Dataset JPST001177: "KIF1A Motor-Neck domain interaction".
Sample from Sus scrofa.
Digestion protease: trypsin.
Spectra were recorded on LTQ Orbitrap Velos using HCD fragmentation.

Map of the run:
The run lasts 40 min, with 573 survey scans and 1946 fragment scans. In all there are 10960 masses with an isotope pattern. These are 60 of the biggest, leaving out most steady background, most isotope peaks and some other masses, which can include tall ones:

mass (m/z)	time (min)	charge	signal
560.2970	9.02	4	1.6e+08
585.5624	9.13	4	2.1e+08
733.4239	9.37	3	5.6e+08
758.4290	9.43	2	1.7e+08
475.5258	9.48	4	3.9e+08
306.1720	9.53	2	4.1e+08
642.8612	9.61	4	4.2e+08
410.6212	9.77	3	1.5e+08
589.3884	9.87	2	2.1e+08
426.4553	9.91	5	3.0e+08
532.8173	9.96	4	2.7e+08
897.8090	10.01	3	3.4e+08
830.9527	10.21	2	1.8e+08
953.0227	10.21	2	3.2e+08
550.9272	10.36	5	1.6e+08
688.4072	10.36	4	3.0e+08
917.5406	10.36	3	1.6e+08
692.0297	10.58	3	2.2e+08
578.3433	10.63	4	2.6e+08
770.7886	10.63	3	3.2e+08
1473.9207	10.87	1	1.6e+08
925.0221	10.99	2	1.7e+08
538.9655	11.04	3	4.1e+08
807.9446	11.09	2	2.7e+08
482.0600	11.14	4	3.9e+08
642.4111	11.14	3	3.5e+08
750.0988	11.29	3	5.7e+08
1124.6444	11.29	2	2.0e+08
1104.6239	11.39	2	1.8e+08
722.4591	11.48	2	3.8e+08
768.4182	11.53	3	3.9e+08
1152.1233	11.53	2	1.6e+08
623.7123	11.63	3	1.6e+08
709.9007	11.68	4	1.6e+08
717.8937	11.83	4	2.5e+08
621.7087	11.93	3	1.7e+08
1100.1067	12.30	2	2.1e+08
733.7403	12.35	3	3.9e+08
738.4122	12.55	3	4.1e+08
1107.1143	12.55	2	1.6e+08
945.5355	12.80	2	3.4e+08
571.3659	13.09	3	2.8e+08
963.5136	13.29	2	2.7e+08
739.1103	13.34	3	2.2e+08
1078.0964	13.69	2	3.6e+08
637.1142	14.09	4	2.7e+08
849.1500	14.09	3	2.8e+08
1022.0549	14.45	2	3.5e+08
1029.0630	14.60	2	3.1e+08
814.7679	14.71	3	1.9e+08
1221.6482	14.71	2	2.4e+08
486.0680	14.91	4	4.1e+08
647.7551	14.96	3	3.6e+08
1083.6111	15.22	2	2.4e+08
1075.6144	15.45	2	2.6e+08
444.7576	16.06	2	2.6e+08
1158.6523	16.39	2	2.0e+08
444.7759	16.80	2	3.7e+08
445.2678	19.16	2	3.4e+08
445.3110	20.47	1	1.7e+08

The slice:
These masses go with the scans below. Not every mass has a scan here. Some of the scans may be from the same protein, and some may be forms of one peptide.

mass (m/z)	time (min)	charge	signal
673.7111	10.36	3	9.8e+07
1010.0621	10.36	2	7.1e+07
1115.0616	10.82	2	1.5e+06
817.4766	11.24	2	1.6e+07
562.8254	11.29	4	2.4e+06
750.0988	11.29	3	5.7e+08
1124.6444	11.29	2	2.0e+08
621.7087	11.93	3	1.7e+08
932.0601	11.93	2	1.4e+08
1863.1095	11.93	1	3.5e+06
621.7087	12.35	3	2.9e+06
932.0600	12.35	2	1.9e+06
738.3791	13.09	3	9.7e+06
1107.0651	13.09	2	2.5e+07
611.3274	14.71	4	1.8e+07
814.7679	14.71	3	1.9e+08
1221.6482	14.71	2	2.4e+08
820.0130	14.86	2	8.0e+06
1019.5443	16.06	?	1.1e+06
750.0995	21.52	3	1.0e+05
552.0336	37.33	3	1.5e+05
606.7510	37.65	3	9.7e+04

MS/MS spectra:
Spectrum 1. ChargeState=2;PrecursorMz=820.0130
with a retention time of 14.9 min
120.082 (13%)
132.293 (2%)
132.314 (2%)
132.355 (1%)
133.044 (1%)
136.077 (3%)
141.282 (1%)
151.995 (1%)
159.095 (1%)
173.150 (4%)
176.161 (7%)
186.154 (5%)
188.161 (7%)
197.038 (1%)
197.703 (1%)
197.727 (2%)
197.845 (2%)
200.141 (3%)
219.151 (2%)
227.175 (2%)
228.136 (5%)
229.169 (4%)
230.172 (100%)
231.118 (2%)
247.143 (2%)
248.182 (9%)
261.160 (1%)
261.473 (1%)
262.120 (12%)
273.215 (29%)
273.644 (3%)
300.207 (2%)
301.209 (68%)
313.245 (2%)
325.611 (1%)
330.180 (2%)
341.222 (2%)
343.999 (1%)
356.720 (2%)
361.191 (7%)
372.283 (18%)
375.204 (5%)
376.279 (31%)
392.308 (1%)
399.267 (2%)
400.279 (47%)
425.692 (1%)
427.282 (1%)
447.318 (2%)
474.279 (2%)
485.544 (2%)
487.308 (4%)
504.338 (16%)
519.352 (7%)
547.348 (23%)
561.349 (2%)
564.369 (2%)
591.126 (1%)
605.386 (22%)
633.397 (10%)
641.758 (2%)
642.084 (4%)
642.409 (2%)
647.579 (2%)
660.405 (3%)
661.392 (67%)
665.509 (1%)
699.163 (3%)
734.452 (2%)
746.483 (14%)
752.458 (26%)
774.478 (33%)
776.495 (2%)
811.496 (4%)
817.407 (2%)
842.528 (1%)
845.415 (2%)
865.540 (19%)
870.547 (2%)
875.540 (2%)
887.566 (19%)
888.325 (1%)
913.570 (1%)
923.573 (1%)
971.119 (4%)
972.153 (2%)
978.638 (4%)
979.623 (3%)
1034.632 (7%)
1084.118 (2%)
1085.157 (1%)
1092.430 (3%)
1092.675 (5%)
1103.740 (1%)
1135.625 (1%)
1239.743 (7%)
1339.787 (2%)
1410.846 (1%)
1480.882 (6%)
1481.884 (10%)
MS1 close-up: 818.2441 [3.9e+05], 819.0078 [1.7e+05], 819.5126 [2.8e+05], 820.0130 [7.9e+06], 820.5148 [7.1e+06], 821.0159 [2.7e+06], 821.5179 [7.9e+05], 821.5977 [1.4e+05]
Peaks accounted for: 120.082 -> imm F | 200.141 -> int(NI-CO) | 227.175 -> int(II) | 228.136 -> int(NI) | 230.172 -> tag ion | 261.160 -> int(IF) | 262.120 -> int(FN) | 273.215 -> a1 | 301.209 -> b1 | 341.222 -> int(NII) | 361.191 -> int(VFN) | 372.283 -> a2 | 375.204 -> int(FNI) | 376.279 -> y1 | 400.279 -> b2 | 474.279 -> int(VFNI) | 487.308 -> y2-NH3 | 504.338 -> y2 | 519.352 -> a3 | 547.348 -> b3 | 605.386 -> y3 | 633.397 -> a4 | 661.392 -> b4 | 734.452 -> y4-H2O | 746.483 -> a5 | 752.458 -> y4 | 774.478 -> b5 | 811.496 -> precursor-NH3 2+ | 865.540 -> y5 | 887.566 -> b6 | 1034.632 -> b7 | 1092.675 -> y7 | 1239.743 -> y8
Possible sequences:
- [+229.1629]-AVFNIIFTQK[+229.1629] (high, 99%)

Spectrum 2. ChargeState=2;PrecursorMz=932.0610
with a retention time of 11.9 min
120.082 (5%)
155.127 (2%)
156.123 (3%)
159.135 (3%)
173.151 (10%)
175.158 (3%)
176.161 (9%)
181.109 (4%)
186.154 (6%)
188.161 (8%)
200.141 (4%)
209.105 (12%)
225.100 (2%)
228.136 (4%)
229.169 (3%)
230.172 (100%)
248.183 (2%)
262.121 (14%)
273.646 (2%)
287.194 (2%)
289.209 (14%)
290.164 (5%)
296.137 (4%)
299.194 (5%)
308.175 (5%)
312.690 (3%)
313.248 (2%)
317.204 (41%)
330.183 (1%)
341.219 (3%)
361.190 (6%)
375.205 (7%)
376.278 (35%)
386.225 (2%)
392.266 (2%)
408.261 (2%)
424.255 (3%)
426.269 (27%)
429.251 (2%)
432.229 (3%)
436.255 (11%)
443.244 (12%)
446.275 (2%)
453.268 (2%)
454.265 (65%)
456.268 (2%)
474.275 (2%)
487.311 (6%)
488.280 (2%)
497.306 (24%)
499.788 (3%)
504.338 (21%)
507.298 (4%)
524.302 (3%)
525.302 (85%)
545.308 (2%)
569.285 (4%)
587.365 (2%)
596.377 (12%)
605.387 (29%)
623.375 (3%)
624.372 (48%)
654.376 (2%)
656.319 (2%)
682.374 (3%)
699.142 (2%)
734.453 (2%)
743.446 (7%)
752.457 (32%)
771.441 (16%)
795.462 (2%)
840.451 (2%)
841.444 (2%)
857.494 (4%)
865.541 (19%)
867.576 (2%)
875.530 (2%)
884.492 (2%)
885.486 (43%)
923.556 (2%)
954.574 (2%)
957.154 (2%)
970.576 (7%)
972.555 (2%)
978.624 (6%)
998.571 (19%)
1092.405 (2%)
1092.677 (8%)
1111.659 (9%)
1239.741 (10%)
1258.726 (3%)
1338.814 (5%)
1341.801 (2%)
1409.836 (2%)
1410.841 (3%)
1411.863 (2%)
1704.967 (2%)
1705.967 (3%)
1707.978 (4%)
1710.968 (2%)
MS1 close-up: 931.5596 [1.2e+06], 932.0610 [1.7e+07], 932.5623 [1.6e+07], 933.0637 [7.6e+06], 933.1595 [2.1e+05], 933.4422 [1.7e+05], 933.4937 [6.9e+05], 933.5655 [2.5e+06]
Compared with scan 1, this peptide measures about 224.10 Da heavier. The peaks in common include scan 1's y1, y2, y3, y4, y5, y7 and y8. Shifted by that mass: that scan's b1 to 525.302 (b3 here), b2 to 624.372 (b4 here), b3 to 771.441 (b5 here), b4 to 885.486 (b6 here), b5 to 998.571 (b7 here).
Peaks accounted for: 120.082 -> imm F | 181.109 -> int(HA-CO) | 200.141 -> int(NI-CO) | 209.105 -> int(HA) | 228.136 -> int(NI) | 230.172 -> tag ion | 262.121 -> int(FN) | 289.209 -> a1 | 308.175 -> int(HAV) | 317.204 -> b1 | 341.219 -> int(NII) | 361.190 -> int(VFN) | 375.205 -> int(FNI) | 376.278 -> y1 | 426.269 -> a2 | 432.229 -> int(AVFN) | 436.255 -> b2-H2O | 443.244 -> b6 2+ | 454.265 -> b2 | 474.275 -> int(VFNI) | 487.311 -> y2-NH3 | 497.306 -> a3 | 499.788 -> b7 2+ | 504.338 -> y2 | 525.302 -> b3 | 596.377 -> a4 | 605.387 -> y3 | 624.372 -> b4 | 743.446 -> a5 | 752.457 -> y4 | 771.441 -> b5 | 857.494 -> a6 | 865.541 -> y5 | 885.486 -> b6 | 970.576 -> a7 | 978.624 -> y6 | 998.571 -> b7 | 1092.677 -> y7 | 1111.659 -> b8 | 1239.741 -> y8 | 1258.726 -> b9 | 1338.814 -> y9 | 1409.836 -> y10 | 1410.841 -> y10 isotope
Possible sequences:
- [+229.1629]-SHAVFNIIFTQK[+229.1629] (high, 99%)

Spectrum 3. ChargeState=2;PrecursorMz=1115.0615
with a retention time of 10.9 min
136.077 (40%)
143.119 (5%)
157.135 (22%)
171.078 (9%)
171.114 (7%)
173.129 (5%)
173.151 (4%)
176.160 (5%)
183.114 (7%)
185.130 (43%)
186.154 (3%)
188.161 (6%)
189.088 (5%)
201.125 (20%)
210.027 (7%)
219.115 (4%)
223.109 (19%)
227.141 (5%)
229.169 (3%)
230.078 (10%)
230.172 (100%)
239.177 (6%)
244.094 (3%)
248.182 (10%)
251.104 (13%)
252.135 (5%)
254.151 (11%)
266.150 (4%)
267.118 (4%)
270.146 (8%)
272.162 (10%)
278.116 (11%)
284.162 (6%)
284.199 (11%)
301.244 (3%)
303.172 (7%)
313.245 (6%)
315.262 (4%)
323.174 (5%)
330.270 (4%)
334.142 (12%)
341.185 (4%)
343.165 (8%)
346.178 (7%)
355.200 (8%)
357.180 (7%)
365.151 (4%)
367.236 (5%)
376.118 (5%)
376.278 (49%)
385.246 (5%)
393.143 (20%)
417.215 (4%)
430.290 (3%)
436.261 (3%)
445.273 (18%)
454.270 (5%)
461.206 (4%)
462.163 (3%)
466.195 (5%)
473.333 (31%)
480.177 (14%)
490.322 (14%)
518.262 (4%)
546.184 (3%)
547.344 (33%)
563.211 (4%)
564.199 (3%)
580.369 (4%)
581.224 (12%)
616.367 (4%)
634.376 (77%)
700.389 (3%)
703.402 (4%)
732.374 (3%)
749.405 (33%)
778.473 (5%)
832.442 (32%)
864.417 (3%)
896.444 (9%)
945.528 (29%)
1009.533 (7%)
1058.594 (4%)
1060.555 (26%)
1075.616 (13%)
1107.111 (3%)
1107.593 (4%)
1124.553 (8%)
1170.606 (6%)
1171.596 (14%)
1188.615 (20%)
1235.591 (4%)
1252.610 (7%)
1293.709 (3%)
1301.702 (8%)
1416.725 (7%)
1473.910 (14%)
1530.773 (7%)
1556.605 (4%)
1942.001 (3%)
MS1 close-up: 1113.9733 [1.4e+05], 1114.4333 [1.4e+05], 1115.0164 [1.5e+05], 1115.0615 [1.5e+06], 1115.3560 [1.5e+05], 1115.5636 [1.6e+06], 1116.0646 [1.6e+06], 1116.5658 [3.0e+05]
Peaks accounted for: 136.077 -> imm Y | 157.135 -> a2 | 185.130 -> b2 | 230.172 -> tag ion | 254.151 -> int(AVT-H2O) | 272.162 -> int(AVT) | 284.199 -> b3 | 343.165 -> int(NDI) | 357.180 -> int(DIQ) | 365.151 -> int(SYN) | 367.236 -> b4-H2O | 376.278 -> y1 | 385.246 -> b4 | 393.143 -> int(YND) | 454.270 -> b5-H2O | 466.195 -> int(TSYN) | 480.177 -> int(SYND) | 490.322 -> y2 | 547.344 -> y3 | 616.367 -> y4-H2O | 634.376 -> y4 | 732.374 -> y5-NH3 | 749.405 -> y5 | 832.442 -> y6-CH4SO | 864.417 -> b8 | 896.444 -> y6 | 945.528 -> y7-CH4SO | 1009.533 -> y7 | 1060.555 -> y8-CH4SO | 1124.553 -> y8 | 1188.615 -> y9-CH4SO | 1235.591 -> y9-NH3 | 1252.610 -> y9 | 1301.702 -> y10-CH4SO | 1416.725 -> y11-CH4SO | 1530.773 -> y12-CH4SO
Possible sequences:
- LAVTSYNDIQDLM[+15.9949]DSGNK[+229.1629] (high, 99%)

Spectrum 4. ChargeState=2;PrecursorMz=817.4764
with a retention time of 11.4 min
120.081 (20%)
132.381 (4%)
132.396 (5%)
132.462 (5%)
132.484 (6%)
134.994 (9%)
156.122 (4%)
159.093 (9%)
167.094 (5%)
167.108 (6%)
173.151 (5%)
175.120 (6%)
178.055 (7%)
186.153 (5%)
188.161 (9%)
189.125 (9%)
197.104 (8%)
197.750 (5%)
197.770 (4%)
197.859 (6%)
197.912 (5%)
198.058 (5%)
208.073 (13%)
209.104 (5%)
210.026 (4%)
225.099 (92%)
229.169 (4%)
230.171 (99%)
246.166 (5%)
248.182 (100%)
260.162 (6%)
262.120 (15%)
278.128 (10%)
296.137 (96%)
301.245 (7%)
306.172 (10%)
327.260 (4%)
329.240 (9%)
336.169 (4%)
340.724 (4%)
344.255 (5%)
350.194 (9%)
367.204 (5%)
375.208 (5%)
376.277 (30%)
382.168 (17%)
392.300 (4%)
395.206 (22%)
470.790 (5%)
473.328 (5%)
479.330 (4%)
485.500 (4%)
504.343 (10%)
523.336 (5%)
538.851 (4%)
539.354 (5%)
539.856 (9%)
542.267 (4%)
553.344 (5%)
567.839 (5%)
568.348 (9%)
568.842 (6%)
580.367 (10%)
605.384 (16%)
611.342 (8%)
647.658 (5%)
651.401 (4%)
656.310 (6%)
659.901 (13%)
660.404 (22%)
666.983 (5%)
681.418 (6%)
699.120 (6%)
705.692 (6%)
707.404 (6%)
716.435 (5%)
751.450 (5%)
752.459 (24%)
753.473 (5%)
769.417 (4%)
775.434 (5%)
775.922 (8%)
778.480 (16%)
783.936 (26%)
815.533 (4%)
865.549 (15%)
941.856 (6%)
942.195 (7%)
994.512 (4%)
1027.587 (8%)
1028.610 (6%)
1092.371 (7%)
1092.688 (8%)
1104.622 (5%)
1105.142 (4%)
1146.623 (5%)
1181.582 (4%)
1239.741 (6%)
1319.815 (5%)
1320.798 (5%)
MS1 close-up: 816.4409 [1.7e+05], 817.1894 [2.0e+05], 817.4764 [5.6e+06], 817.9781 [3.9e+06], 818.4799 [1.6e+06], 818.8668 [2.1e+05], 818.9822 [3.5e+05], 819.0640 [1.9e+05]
Against scan 2, this peptide measures about 229.17 Da lighter. The peaks in common include scan 2's y1, y2, y3, y4, y5, y7 and y8. Shifted by that mass: scan 2's b2 to 225.099, b3 to 296.137, b4 to 395.206, b5 to 542.267, b6 to 656.310.
Peaks accounted for: 120.081 -> imm F | 197.104 -> a2 | 225.099 -> b2 | 230.171 -> tag ion | 278.128 -> b3-H2O | 296.137 -> b3 | 375.208 -> int(FNI) | 376.277 -> y1 | 395.206 -> b4 | 504.343 -> y2 | 542.267 -> b5 | 605.384 -> y3 | 656.310 -> b6 | 752.459 -> y4 | 769.417 -> b7 | 865.549 -> y5 | 1092.688 -> y7 | 1239.741 -> y8 | 1320.798 -> y9-H2O
Possible sequences:
- SHAVFNIIFTQK[+229.1629] (high, 99%)

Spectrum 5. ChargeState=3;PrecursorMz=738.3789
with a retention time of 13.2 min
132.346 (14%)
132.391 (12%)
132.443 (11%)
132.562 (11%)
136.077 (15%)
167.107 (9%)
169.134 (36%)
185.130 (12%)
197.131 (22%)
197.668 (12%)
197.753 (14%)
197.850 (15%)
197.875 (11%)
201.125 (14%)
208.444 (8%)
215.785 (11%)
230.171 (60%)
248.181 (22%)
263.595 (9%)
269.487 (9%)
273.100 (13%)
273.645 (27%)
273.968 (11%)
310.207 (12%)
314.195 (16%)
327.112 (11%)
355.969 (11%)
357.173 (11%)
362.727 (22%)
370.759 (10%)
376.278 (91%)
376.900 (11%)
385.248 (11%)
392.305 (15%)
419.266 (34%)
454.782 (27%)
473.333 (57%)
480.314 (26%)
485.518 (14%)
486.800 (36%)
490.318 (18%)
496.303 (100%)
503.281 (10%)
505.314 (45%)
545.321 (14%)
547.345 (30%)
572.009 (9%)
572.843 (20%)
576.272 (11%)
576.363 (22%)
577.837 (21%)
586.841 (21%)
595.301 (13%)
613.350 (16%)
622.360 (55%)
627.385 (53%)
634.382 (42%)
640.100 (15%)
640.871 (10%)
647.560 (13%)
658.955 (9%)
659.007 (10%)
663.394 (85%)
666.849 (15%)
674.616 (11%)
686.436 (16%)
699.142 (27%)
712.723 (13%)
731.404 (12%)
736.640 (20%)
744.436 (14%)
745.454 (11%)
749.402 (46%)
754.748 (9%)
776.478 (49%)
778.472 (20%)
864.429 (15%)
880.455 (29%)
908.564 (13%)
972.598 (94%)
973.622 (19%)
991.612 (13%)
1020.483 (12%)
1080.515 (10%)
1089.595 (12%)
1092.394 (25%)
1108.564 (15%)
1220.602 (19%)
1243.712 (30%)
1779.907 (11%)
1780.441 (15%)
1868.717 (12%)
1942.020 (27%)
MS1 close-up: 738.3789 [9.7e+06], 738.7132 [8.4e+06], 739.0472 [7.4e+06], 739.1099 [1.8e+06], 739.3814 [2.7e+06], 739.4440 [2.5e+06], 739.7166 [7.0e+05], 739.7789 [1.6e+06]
Compared with scan 3, this peptide measures about 15.99 Da lighter. Recurring here: scan 3's b2, b4, b8, y1, y2, y3, y4 and y5. Shifted by that mass: that scan's y6 to 880.455, y8 to 1108.564.
Peaks accounted for: 136.077 -> imm Y | 185.130 -> b2 | 230.171 -> tag ion | 376.278 -> y1 | 385.248 -> b4 | 490.318 -> y2 | 547.345 -> y3 | 634.382 -> y4 | 666.849 -> y10-NH3 2+ | 731.404 -> y5-H2O | 749.402 -> y5 | 864.429 -> b8 | 880.455 -> y6 | 1108.564 -> y8 | 1220.602 -> b11
Possible sequences:
- LAVTSYNDIQDLMDSGNK[+229.1629] (high, 99%)

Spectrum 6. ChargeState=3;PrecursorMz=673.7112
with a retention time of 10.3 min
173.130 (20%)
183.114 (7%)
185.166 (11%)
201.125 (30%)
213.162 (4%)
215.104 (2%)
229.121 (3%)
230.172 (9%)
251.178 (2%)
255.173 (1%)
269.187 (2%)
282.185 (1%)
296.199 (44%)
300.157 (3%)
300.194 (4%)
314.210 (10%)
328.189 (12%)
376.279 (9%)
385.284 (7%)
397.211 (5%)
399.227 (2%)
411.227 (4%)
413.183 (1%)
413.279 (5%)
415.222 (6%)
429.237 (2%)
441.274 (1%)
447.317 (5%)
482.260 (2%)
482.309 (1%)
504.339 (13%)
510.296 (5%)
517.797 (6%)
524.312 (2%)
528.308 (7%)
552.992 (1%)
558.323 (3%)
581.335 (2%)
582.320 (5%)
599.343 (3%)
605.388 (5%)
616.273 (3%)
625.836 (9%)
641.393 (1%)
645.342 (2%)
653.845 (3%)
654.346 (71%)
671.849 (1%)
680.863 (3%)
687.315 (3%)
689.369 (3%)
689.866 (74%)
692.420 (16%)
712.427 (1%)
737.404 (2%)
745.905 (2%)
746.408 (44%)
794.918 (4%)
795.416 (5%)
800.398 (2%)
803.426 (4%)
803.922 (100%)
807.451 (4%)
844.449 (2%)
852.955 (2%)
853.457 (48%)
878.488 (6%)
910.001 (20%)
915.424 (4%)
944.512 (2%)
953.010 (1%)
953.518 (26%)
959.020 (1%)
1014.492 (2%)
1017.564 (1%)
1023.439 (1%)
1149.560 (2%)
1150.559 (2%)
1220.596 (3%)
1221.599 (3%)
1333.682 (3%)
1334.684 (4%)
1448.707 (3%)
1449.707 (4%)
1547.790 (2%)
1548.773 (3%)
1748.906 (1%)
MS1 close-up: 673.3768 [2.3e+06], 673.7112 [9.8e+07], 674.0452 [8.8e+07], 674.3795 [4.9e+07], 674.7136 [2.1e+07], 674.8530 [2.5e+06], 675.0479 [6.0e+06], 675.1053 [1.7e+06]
Peaks accounted for: 173.130 -> a2 | 183.114 -> b2-H2O | 185.166 -> int(LV-CO) | 201.125 -> b2 | 213.162 -> int(LV) | 215.104 -> int(VD) | 229.121 -> int(DL) | 230.172 -> tag ion | 282.185 -> int(SLV-H2O) | 296.199 -> b3-H2O | 300.157 -> int(DLA) | 300.194 -> int(SLV) | 314.210 -> b3 | 328.189 -> int(LVD) | 376.279 -> y1 | 385.284 -> a4 | 399.227 -> int(VDLA) | 413.279 -> b4 | 415.222 -> int(SLVD) | 441.274 -> int(LVDL) | 447.317 -> y2 | 504.339 -> y3 | 510.296 -> b5-H2O | 517.797 -> y8 2+ | 528.308 -> b5 | 582.320 -> y9 2+ | 605.388 -> y4 | 625.836 -> y10 2+ | 641.393 -> b6 | 645.342 -> y11-H2O 2+ | 654.346 -> y11 2+ | 680.863 -> y12-H2O 2+ | 689.866 -> y12 2+ | 692.420 -> y5 | 712.427 -> b7 | 737.404 -> y13-H2O 2+ | 746.408 -> y13 2+ | 794.918 -> y14-H2O 2+ | 795.416 -> y14-NH3 2+ | 803.922 -> y14 2+ | 807.451 -> y6 | 844.449 -> y15-H2O 2+ | 853.457 -> y15 2+ | 878.488 -> y7 | 910.001 -> y16 2+ | 944.512 -> y17-H2O 2+ | 953.518 -> y17 2+ | 1017.564 -> y8-NH3
Possible sequences:
- ISLVDLAGSERADSTGAK[+229.1629] (high, 99%)

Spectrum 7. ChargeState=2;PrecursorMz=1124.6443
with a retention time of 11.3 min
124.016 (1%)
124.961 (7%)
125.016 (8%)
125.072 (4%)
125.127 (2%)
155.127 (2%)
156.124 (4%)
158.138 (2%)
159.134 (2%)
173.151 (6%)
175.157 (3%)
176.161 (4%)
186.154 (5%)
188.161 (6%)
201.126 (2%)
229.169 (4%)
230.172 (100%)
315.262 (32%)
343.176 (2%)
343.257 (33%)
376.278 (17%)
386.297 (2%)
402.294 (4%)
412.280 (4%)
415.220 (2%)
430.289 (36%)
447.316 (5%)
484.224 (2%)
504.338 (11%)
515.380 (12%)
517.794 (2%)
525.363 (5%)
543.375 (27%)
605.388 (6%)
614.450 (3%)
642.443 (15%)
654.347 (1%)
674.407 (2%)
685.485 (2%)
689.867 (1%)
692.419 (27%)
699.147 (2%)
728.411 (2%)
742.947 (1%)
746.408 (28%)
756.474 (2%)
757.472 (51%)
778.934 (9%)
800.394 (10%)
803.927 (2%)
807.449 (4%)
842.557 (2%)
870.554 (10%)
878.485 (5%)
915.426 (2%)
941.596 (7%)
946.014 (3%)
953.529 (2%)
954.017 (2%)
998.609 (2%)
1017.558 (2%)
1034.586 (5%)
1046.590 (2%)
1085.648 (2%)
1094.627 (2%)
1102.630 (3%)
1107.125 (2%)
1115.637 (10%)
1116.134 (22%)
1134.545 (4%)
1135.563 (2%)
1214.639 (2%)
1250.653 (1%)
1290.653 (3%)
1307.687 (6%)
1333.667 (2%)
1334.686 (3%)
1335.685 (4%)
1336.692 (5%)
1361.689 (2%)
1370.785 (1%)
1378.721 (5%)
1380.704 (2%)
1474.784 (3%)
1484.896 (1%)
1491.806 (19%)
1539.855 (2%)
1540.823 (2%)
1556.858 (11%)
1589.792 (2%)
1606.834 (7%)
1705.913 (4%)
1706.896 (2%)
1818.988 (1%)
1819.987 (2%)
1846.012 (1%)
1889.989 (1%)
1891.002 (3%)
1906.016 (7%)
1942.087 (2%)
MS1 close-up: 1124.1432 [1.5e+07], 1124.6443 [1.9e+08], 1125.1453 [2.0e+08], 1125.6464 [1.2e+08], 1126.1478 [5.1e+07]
Compared with scan 6, the neutral mass is about 229.16 Da heavier. The peaks in common include that scan's y4, y5, y6, y7, y11 2+, y12 2+, y13 2+ and y14 2+. Moved by the same mass: that scan's b2 to 430.289, b3 to 543.375, b4 to 642.443, b5 to 757.472, b6 to 870.554.
Peaks accounted for: 201.126 -> int(SL) | 230.172 -> tag ion | 315.262 -> a1 | 343.176 -> int(RAD) | 343.257 -> b1 | 376.278 -> y1 | 402.294 -> a2 | 412.280 -> b2-H2O | 415.220 -> int(SLVD) | 430.289 -> b2 | 447.316 -> y2 | 504.338 -> y3 | 515.380 -> a3 | 525.363 -> b3-H2O | 543.375 -> b3 | 605.388 -> y4 | 614.450 -> a4 | 642.443 -> b4 | 654.347 -> y11 2+ | 674.407 -> y5-H2O | 689.867 -> y12 2+ | 692.419 -> y5 | 746.408 -> y13 2+ | 757.472 -> b5 | 778.934 -> b13 2+ | 803.927 -> y14 2+ | 807.449 -> y6 | 842.557 -> a6 | 870.554 -> b6 | 878.485 -> y7 | 941.596 -> b7 | 998.609 -> b8 | 1017.558 -> y8-NH3 | 1034.586 -> y8 | 1085.648 -> b9 | 1115.637 -> precursor-H2O 2+ | 1116.134 -> precursor-NH3 2+ | 1250.653 -> y10 | 1290.653 -> y11-NH3 | 1307.687 -> y11 | 1361.689 -> y12-NH3 | 1370.785 -> b11 | 1378.721 -> y12 | 1474.784 -> y13-NH3 | 1491.806 -> y13 | 1556.858 -> b13 | 1606.834 -> y14 | 1705.913 -> y15 | 1818.988 -> y16 | 1819.987 -> y16 isotope | 1906.016 -> y17
Possible sequences:
- [+229.1629]-ISLVDLAGSERADSTGAK[+229.1629] (high, 99%)

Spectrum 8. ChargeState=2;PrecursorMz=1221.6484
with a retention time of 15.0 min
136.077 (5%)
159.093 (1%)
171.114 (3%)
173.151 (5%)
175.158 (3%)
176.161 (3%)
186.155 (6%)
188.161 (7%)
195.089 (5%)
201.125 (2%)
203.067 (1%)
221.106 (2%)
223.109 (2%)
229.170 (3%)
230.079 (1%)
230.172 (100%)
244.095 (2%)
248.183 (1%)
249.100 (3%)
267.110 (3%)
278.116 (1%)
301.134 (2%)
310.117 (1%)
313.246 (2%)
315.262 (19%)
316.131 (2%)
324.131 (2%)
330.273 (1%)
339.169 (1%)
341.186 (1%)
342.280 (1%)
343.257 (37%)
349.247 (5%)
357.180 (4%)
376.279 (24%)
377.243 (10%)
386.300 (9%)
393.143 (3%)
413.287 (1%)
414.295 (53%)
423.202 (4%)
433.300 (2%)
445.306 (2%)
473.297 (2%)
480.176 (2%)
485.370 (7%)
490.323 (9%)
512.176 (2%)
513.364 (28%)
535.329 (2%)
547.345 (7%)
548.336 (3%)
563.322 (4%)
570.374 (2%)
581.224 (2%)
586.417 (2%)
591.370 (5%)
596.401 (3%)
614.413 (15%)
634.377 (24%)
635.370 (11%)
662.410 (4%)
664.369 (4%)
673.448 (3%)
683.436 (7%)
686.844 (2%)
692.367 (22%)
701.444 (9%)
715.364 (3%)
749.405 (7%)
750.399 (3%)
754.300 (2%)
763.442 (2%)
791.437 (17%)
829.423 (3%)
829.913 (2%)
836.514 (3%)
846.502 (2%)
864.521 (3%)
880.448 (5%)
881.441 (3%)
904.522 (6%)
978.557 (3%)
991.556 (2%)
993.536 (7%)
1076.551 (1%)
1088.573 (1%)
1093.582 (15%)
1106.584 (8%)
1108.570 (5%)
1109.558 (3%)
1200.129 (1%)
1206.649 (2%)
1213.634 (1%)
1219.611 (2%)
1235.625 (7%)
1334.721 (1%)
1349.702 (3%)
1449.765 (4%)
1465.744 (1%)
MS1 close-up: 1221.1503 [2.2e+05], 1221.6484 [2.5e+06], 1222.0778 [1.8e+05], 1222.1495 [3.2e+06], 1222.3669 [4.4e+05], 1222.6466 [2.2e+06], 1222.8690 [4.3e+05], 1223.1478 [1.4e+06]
Compared with scan 5, this peptide measures about 229.17 Da heavier. The peaks in common include scan 5's y1, y2, y3, y4, y5, y6 and y8. Shifted by that mass: that scan's b2 to 414.295, b4 to 614.413, b8 to 1093.582, b11 to 1449.765.
Peaks accounted for: 136.077 -> imm Y | 171.114 -> int(AV) | 201.125 -> int(VT) | 203.067 -> int(DS) | 230.079 -> int(ND) | 230.172 -> tag ion | 244.095 -> int(QD) | 278.116 -> int(YN) | 315.262 -> a1 | 343.257 -> b1 | 357.180 -> int(DIQ) | 376.279 -> y1 | 386.300 -> a2 | 393.143 -> int(YND) | 414.295 -> b2 | 473.297 -> y2-NH3 | 480.176 -> int(SYND) | 485.370 -> a3 | 490.323 -> y2 | 513.364 -> b3 | 547.345 -> y3 | 586.417 -> a4 | 596.401 -> b4-H2O | 614.413 -> b4 | 634.377 -> y4 | 673.448 -> a5 | 683.436 -> b5-H2O | 701.444 -> b5 | 749.405 -> y5 | 846.502 -> b6-H2O | 880.448 -> y6 | 978.557 -> b7 | 993.536 -> y7 | 1076.551 -> b8-NH3 | 1093.582 -> b8 | 1108.570 -> y8 | 1334.721 -> b10 | 1349.702 -> y10 | 1449.765 -> b11
Possible sequences:
- [+229.1629]-LAVTSYNDIQDLMDSGNK[+229.1629] (high, 99%)

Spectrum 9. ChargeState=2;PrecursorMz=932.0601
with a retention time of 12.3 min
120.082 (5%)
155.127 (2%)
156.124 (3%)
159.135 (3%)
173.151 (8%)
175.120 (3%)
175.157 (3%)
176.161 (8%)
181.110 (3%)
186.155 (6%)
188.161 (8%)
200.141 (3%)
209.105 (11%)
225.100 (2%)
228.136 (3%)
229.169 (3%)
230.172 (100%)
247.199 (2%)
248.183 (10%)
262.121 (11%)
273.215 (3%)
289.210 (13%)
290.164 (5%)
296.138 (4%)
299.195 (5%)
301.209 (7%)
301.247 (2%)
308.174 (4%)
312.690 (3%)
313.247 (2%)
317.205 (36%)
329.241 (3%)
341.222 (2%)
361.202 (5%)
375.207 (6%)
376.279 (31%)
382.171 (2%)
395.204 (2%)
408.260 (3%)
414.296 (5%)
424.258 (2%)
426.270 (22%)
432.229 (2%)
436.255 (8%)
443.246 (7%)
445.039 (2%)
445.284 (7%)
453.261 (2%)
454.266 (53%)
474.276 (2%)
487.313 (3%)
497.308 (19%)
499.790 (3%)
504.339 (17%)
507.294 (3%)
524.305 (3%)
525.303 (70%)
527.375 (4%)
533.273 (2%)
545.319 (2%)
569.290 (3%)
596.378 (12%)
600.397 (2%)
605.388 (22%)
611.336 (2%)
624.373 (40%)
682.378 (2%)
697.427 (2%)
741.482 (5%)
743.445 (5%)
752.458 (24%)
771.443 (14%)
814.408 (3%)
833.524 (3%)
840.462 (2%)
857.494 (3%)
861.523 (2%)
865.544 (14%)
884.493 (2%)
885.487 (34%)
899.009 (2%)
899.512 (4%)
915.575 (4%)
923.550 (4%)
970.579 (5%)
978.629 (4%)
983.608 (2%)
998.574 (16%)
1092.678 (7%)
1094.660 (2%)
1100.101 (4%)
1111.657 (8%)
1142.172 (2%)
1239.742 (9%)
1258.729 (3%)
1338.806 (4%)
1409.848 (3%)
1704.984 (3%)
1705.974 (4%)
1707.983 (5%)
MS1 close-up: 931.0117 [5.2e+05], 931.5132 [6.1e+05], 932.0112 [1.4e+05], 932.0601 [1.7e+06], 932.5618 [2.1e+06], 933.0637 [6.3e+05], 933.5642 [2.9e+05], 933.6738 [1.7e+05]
Same precursor as scan 2 and at about the same time. The peaks in common include that scan's y3, y4, y5, y6, y7, y8, y9 and y10.
Peaks accounted for: 120.082 -> imm F | 181.110 -> int(HA-CO) | 200.141 -> int(NI-CO) | 209.105 -> int(HA) | 228.136 -> int(NI) | 230.172 -> tag ion | 262.121 -> int(FN) | 289.210 -> a1 | 308.174 -> int(HAV) | 317.205 -> b1 | 341.222 -> int(NII) | 375.207 -> int(FNI) | 376.279 -> y1 | 426.270 -> a2 | 432.229 -> int(AVFN) | 436.255 -> b2-H2O | 443.246 -> b6 2+ | 454.266 -> b2 | 474.276 -> int(VFNI) | 487.313 -> y2-NH3 | 497.308 -> a3 | 499.790 -> b7 2+ | 504.339 -> y2 | 507.294 -> b3-H2O | 525.303 -> b3 | 596.378 -> a4 | 605.388 -> y3 | 624.373 -> b4 | 743.445 -> a5 | 752.458 -> y4 | 771.443 -> b5 | 857.494 -> a6 | 865.544 -> y5 | 885.487 -> b6 | 923.550 -> precursor-NH3 2+ | 970.579 -> a7 | 978.629 -> y6 | 998.574 -> b7 | 1092.678 -> y7 | 1111.657 -> b8 | 1239.742 -> y8 | 1258.729 -> b9 | 1338.806 -> y9 | 1409.848 -> y10
Possible sequences:
- [+229.1629]-SHAVFNIIFTQK[+229.1629] (high, 99%)

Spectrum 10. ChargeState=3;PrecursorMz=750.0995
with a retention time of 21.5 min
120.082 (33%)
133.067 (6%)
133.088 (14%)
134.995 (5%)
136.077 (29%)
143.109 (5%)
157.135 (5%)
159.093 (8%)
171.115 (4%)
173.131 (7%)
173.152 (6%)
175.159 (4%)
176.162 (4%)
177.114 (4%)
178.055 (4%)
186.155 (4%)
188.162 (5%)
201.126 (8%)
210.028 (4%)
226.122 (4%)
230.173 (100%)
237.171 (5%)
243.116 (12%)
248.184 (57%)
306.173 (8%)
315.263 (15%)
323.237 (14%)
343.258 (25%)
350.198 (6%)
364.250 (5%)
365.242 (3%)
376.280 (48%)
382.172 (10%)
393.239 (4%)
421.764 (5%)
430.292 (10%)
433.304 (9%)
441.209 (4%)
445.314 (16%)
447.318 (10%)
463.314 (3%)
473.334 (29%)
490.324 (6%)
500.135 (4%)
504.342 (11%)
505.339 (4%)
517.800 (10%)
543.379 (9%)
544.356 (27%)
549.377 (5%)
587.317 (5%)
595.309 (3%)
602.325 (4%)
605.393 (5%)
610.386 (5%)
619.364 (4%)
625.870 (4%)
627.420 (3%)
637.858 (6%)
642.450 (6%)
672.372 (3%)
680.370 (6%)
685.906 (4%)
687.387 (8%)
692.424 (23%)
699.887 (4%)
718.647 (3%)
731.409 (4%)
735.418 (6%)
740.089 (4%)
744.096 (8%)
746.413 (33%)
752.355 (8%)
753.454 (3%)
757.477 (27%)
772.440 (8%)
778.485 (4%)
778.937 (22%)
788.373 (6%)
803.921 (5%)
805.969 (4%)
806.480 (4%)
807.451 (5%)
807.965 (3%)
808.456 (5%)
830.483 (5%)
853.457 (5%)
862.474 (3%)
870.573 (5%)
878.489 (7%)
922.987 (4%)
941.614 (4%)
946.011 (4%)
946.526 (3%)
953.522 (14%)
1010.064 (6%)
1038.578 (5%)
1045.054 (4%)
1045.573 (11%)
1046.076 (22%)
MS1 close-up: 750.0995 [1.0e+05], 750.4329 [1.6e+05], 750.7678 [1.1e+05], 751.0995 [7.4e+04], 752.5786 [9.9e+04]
Same neutral mass as scan 7, in a different charge state, but 10 min later. Recurring here: that scan's y2, y3, y4, y5, y6, y7, y13 2+ and y14 2+.
Peaks accounted for: 230.173 -> tag ion | 315.263 -> a1 | 343.258 -> b1 | 376.280 -> y1 | 430.292 -> b2 | 447.318 -> y2 | 504.342 -> y3 | 517.800 -> y8 2+ | 543.379 -> b3 | 605.393 -> y4 | 642.450 -> b4 | 685.906 -> b11 2+ | 692.424 -> y5 | 744.096 -> precursor-H2O 3+ | 746.413 -> y13 2+ | 757.477 -> b5 | 778.937 -> b13 2+ | 803.921 -> y14 2+ | 807.451 -> y6 | 853.457 -> y15 2+ | 878.489 -> y7 | 953.522 -> y17 2+
Possible sequences:
- [+229.1629]-ISLVDLAGSERADSTGAK[+229.1629] (high, 99%)

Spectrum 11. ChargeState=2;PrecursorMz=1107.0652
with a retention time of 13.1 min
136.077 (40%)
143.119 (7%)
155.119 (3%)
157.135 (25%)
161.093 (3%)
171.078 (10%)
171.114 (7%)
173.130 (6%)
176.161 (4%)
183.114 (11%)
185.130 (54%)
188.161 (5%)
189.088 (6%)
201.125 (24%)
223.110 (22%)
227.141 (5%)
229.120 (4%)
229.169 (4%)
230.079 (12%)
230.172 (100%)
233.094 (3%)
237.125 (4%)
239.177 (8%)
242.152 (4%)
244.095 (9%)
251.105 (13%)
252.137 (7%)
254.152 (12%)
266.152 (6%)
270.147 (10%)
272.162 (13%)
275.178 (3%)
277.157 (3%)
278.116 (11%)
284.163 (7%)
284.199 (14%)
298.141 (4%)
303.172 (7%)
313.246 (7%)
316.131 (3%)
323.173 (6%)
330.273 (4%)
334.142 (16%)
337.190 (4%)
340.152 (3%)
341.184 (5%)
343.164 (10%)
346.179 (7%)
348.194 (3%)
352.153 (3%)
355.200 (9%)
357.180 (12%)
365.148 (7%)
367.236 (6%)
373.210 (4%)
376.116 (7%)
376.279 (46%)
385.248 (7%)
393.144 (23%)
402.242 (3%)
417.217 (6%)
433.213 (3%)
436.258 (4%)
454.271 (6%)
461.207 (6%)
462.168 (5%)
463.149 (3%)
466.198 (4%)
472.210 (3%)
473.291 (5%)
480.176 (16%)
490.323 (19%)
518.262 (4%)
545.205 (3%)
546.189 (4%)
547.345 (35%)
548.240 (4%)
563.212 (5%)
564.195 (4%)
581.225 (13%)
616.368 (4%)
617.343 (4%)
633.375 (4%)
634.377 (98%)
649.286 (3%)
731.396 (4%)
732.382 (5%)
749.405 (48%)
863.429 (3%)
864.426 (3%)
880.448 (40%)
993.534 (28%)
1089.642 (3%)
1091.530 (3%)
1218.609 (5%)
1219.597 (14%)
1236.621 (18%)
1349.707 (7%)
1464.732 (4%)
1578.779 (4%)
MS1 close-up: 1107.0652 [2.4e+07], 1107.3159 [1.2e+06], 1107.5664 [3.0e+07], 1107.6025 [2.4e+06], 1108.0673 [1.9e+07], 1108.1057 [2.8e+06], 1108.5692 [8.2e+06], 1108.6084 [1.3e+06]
The same neutral mass as scan 5, in a different charge state and at about the same time. Recurring here: scan 5's b2, b4, y1, y2, y3, y4, y5 and y6.
Peaks accounted for: 136.077 -> imm Y | 143.119 -> int(AV-CO) | 157.135 -> a2 | 161.093 -> int(TS-CO) | 171.078 -> int(TS-H2O) | 171.114 -> int(AV) | 173.130 -> int(VT-CO) | 183.114 -> int(VT-H2O) | 185.130 -> b2 | 189.088 -> int(TS) | 201.125 -> int(VT) | 223.110 -> int(SY-CO) | 229.120 -> int(DI) | 230.079 -> int(ND) | 230.172 -> tag ion | 233.094 -> int(SY-H2O) | 242.152 -> int(IQ) | 244.095 -> int(QD) | 251.105 -> int(SY) | 254.152 -> int(AVT-H2O) | 272.162 -> int(AVT) | 278.116 -> int(YN) | 284.199 -> b3 | 334.142 -> int(TSY-H2O) | 343.164 -> int(NDI) | 352.153 -> int(TSY) | 357.180 -> int(DIQ) | 365.148 -> int(SYN) | 367.236 -> b4-H2O | 376.279 -> y1 | 385.248 -> b4 | 393.144 -> int(YND) | 454.271 -> b5-H2O | 466.198 -> int(TSYN) | 472.210 -> int(DIQD) | 480.176 -> int(SYND) | 490.323 -> y2 | 547.345 -> y3 | 616.368 -> y4-H2O | 634.377 -> y4 | 731.396 -> y5-H2O | 732.382 -> y5-NH3 | 749.405 -> y5 | 863.429 -> y6-NH3 | 864.426 -> y6-NH3 isotope | 880.448 -> y6 | 993.534 -> y7 | 1091.530 -> y8-NH3 | 1218.609 -> y9-H2O | 1219.597 -> y9-NH3 | 1236.621 -> y9 | 1349.707 -> y10 | 1578.779 -> y12
Possible sequences:
- LAVTSYNDIQDLMDSGNK[+229.1629] (high, 99%)

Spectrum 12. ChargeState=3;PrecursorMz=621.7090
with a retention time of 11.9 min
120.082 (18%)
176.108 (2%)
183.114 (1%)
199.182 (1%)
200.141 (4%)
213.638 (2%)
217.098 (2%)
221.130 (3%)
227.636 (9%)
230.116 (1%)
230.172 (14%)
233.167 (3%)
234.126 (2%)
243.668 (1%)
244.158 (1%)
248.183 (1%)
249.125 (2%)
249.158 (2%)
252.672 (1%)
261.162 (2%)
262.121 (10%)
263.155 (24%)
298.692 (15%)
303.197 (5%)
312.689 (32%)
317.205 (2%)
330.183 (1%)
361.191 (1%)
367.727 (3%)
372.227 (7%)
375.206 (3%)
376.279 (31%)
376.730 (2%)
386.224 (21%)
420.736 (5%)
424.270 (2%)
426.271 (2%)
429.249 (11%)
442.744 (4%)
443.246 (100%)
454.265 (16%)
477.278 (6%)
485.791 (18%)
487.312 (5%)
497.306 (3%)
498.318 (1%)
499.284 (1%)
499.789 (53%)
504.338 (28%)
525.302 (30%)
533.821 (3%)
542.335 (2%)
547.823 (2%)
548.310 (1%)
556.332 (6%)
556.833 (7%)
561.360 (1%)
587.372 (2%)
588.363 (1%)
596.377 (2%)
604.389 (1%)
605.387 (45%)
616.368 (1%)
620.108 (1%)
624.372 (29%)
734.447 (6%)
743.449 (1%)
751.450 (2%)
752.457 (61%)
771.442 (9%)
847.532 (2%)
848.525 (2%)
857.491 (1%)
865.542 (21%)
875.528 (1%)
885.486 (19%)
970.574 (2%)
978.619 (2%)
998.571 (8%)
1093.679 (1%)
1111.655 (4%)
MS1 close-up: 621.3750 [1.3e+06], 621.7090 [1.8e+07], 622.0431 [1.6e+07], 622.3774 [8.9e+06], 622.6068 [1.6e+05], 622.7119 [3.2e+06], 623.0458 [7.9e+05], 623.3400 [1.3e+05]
The same neutral mass as scan 9, in a different charge state and at about the same time. Recurring here: scan 9's b7 2+, b8, y1, y2, y3, y4, y5 and y6.
Peaks accounted for: 120.082 -> imm F | 221.130 -> int(FT-CO) | 227.636 -> b2 2+ | 230.116 -> int(TQ) | 230.172 -> tag ion | 233.167 -> int(IF-CO) | 234.126 -> int(FN-CO) | 244.158 -> y2-NH3 2+ | 249.125 -> int(FT) | 252.672 -> y2 2+ | 261.162 -> int(IF) | 262.121 -> int(FN) | 263.155 -> b3 2+ | 303.197 -> y3 2+ | 312.689 -> b4 2+ | 317.205 -> b1 | 361.191 -> int(VFN) | 367.727 -> y4-H2O 2+ | 375.206 -> int(FNI) | 376.279 -> y1 | 376.730 -> y4 2+ | 386.224 -> b5 2+ | 424.270 -> y5-H2O 2+ | 426.271 -> a2 | 443.246 -> b6 2+ | 454.265 -> b2 | 487.312 -> y2-NH3 | 497.306 -> a3 | 499.789 -> b7 2+ | 504.338 -> y2 | 525.302 -> b3 | 547.823 -> b8-NH3 2+ | 556.332 -> b8 2+ | 556.833 -> b8 2+ isotope | 587.372 -> y3-H2O | 588.363 -> y3-NH3 | 596.377 -> a4 | 605.387 -> y3 | 624.372 -> b4 | 734.447 -> y4-H2O | 743.449 -> a5 | 752.457 -> y4 | 771.442 -> b5 | 847.532 -> y5-H2O | 857.491 -> a6 | 865.542 -> y5 | 885.486 -> b6 | 970.574 -> a7 | 978.619 -> y6 | 998.571 -> b7 | 1111.655 -> b8
Possible sequences:
- [+229.1629]-SHAVFNIIFTQK[+229.1629] (high, 99%)

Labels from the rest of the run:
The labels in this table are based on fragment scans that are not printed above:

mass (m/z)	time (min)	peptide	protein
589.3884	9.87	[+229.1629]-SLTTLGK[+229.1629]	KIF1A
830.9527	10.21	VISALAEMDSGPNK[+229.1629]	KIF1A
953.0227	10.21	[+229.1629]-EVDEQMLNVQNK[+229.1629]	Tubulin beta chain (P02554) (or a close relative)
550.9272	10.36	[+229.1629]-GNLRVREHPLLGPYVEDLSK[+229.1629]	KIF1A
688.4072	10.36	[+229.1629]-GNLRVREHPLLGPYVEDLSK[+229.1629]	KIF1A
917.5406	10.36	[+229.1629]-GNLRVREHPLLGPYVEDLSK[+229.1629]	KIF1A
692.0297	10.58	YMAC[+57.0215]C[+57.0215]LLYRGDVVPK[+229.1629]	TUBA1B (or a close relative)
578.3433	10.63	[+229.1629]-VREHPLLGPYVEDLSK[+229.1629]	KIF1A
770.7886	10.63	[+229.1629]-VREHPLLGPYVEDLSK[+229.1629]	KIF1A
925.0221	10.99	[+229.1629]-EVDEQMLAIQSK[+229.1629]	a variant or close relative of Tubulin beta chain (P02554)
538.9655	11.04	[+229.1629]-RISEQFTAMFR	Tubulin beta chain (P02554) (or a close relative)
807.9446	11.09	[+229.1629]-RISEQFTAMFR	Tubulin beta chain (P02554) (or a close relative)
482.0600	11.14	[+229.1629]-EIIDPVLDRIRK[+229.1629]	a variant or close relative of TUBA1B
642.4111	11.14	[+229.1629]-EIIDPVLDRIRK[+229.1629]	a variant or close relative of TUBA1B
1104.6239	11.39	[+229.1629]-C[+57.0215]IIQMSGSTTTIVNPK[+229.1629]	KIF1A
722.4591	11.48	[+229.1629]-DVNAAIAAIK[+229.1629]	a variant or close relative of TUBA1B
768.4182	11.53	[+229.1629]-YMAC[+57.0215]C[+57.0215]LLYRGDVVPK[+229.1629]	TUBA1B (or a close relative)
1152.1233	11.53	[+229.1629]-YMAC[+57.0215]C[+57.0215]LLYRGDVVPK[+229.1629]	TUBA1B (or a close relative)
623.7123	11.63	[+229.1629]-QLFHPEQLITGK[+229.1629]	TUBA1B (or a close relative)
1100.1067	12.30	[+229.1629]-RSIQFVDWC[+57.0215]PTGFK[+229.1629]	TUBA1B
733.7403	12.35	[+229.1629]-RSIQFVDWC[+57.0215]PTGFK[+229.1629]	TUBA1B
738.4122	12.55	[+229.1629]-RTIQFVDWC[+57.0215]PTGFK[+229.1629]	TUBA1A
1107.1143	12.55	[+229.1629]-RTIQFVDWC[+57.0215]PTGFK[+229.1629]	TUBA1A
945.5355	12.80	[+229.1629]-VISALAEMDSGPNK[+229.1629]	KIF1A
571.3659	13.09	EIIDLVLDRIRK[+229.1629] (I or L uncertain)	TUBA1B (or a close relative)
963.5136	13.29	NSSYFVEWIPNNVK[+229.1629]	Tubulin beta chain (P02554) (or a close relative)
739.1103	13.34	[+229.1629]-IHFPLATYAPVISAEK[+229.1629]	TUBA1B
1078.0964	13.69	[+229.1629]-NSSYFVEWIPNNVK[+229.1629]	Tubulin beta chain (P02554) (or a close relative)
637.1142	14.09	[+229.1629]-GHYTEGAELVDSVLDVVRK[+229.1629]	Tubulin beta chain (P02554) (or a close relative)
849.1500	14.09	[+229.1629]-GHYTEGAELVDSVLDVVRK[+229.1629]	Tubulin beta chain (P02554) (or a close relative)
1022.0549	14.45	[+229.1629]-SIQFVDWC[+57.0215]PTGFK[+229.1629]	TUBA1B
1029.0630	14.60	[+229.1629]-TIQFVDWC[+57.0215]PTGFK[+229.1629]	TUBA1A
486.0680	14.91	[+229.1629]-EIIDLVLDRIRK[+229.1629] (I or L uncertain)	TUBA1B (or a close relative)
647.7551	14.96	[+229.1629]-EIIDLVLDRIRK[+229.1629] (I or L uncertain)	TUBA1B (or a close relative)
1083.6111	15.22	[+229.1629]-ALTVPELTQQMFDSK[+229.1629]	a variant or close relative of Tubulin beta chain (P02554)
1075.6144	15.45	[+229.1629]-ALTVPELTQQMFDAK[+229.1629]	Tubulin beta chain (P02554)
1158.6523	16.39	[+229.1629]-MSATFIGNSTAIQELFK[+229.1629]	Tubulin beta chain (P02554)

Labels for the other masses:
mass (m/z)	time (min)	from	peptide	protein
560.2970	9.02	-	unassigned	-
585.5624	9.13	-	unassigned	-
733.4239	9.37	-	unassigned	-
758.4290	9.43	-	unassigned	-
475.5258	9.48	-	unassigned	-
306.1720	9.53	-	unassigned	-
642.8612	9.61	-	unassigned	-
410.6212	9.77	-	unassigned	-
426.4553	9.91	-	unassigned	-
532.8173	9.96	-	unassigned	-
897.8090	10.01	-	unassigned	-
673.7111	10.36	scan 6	ISLVDLAGSERADSTGAK[+229.1629]	KIF1A
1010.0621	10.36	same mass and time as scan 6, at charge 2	ISLVDLAGSERADSTGAK[+229.1629]	KIF1A
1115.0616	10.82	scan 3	LAVTSYNDIQDLM[+15.9949]DSGNK[+229.1629]	KIF1A
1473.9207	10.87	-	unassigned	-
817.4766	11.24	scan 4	SHAVFNIIFTQK[+229.1629]	KIF1A
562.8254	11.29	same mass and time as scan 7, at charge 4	[+229.1629]-ISLVDLAGSERADSTGAK[+229.1629]	KIF1A
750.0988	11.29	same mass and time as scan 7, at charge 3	[+229.1629]-ISLVDLAGSERADSTGAK[+229.1629]	KIF1A
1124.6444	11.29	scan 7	[+229.1629]-ISLVDLAGSERADSTGAK[+229.1629]	KIF1A
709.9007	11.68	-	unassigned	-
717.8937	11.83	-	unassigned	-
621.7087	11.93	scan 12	[+229.1629]-SHAVFNIIFTQK[+229.1629]	KIF1A
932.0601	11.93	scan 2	[+229.1629]-SHAVFNIIFTQK[+229.1629]	KIF1A
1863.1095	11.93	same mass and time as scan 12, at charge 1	[+229.1629]-SHAVFNIIFTQK[+229.1629]	KIF1A
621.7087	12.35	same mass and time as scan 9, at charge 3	[+229.1629]-SHAVFNIIFTQK[+229.1629]	KIF1A
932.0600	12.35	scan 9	[+229.1629]-SHAVFNIIFTQK[+229.1629]	KIF1A
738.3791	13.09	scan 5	LAVTSYNDIQDLMDSGNK[+229.1629]	KIF1A
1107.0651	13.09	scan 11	LAVTSYNDIQDLMDSGNK[+229.1629]	KIF1A
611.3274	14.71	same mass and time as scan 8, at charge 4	[+229.1629]-LAVTSYNDIQDLMDSGNK[+229.1629]	KIF1A
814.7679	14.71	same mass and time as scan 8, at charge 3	[+229.1629]-LAVTSYNDIQDLMDSGNK[+229.1629]	KIF1A
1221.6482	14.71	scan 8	[+229.1629]-LAVTSYNDIQDLMDSGNK[+229.1629]	KIF1A
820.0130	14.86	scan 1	[+229.1629]-AVFNIIFTQK[+229.1629]	KIF1A
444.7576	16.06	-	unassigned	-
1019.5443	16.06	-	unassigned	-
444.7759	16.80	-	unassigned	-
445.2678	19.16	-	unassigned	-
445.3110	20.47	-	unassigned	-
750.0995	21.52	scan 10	[+229.1629]-ISLVDLAGSERADSTGAK[+229.1629]	KIF1A
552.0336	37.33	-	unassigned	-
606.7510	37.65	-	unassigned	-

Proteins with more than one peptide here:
- Scans 1, 2, 3, 4, 5, 6, 7, 8, 9, 10, 11 and 12: 4 peptides of plus-end-directed kinesin ATPase (KIF1A, A0A8D0VXA3). These scans cover residues 184-201, 217-228 and 244-261 of its 1823 residues.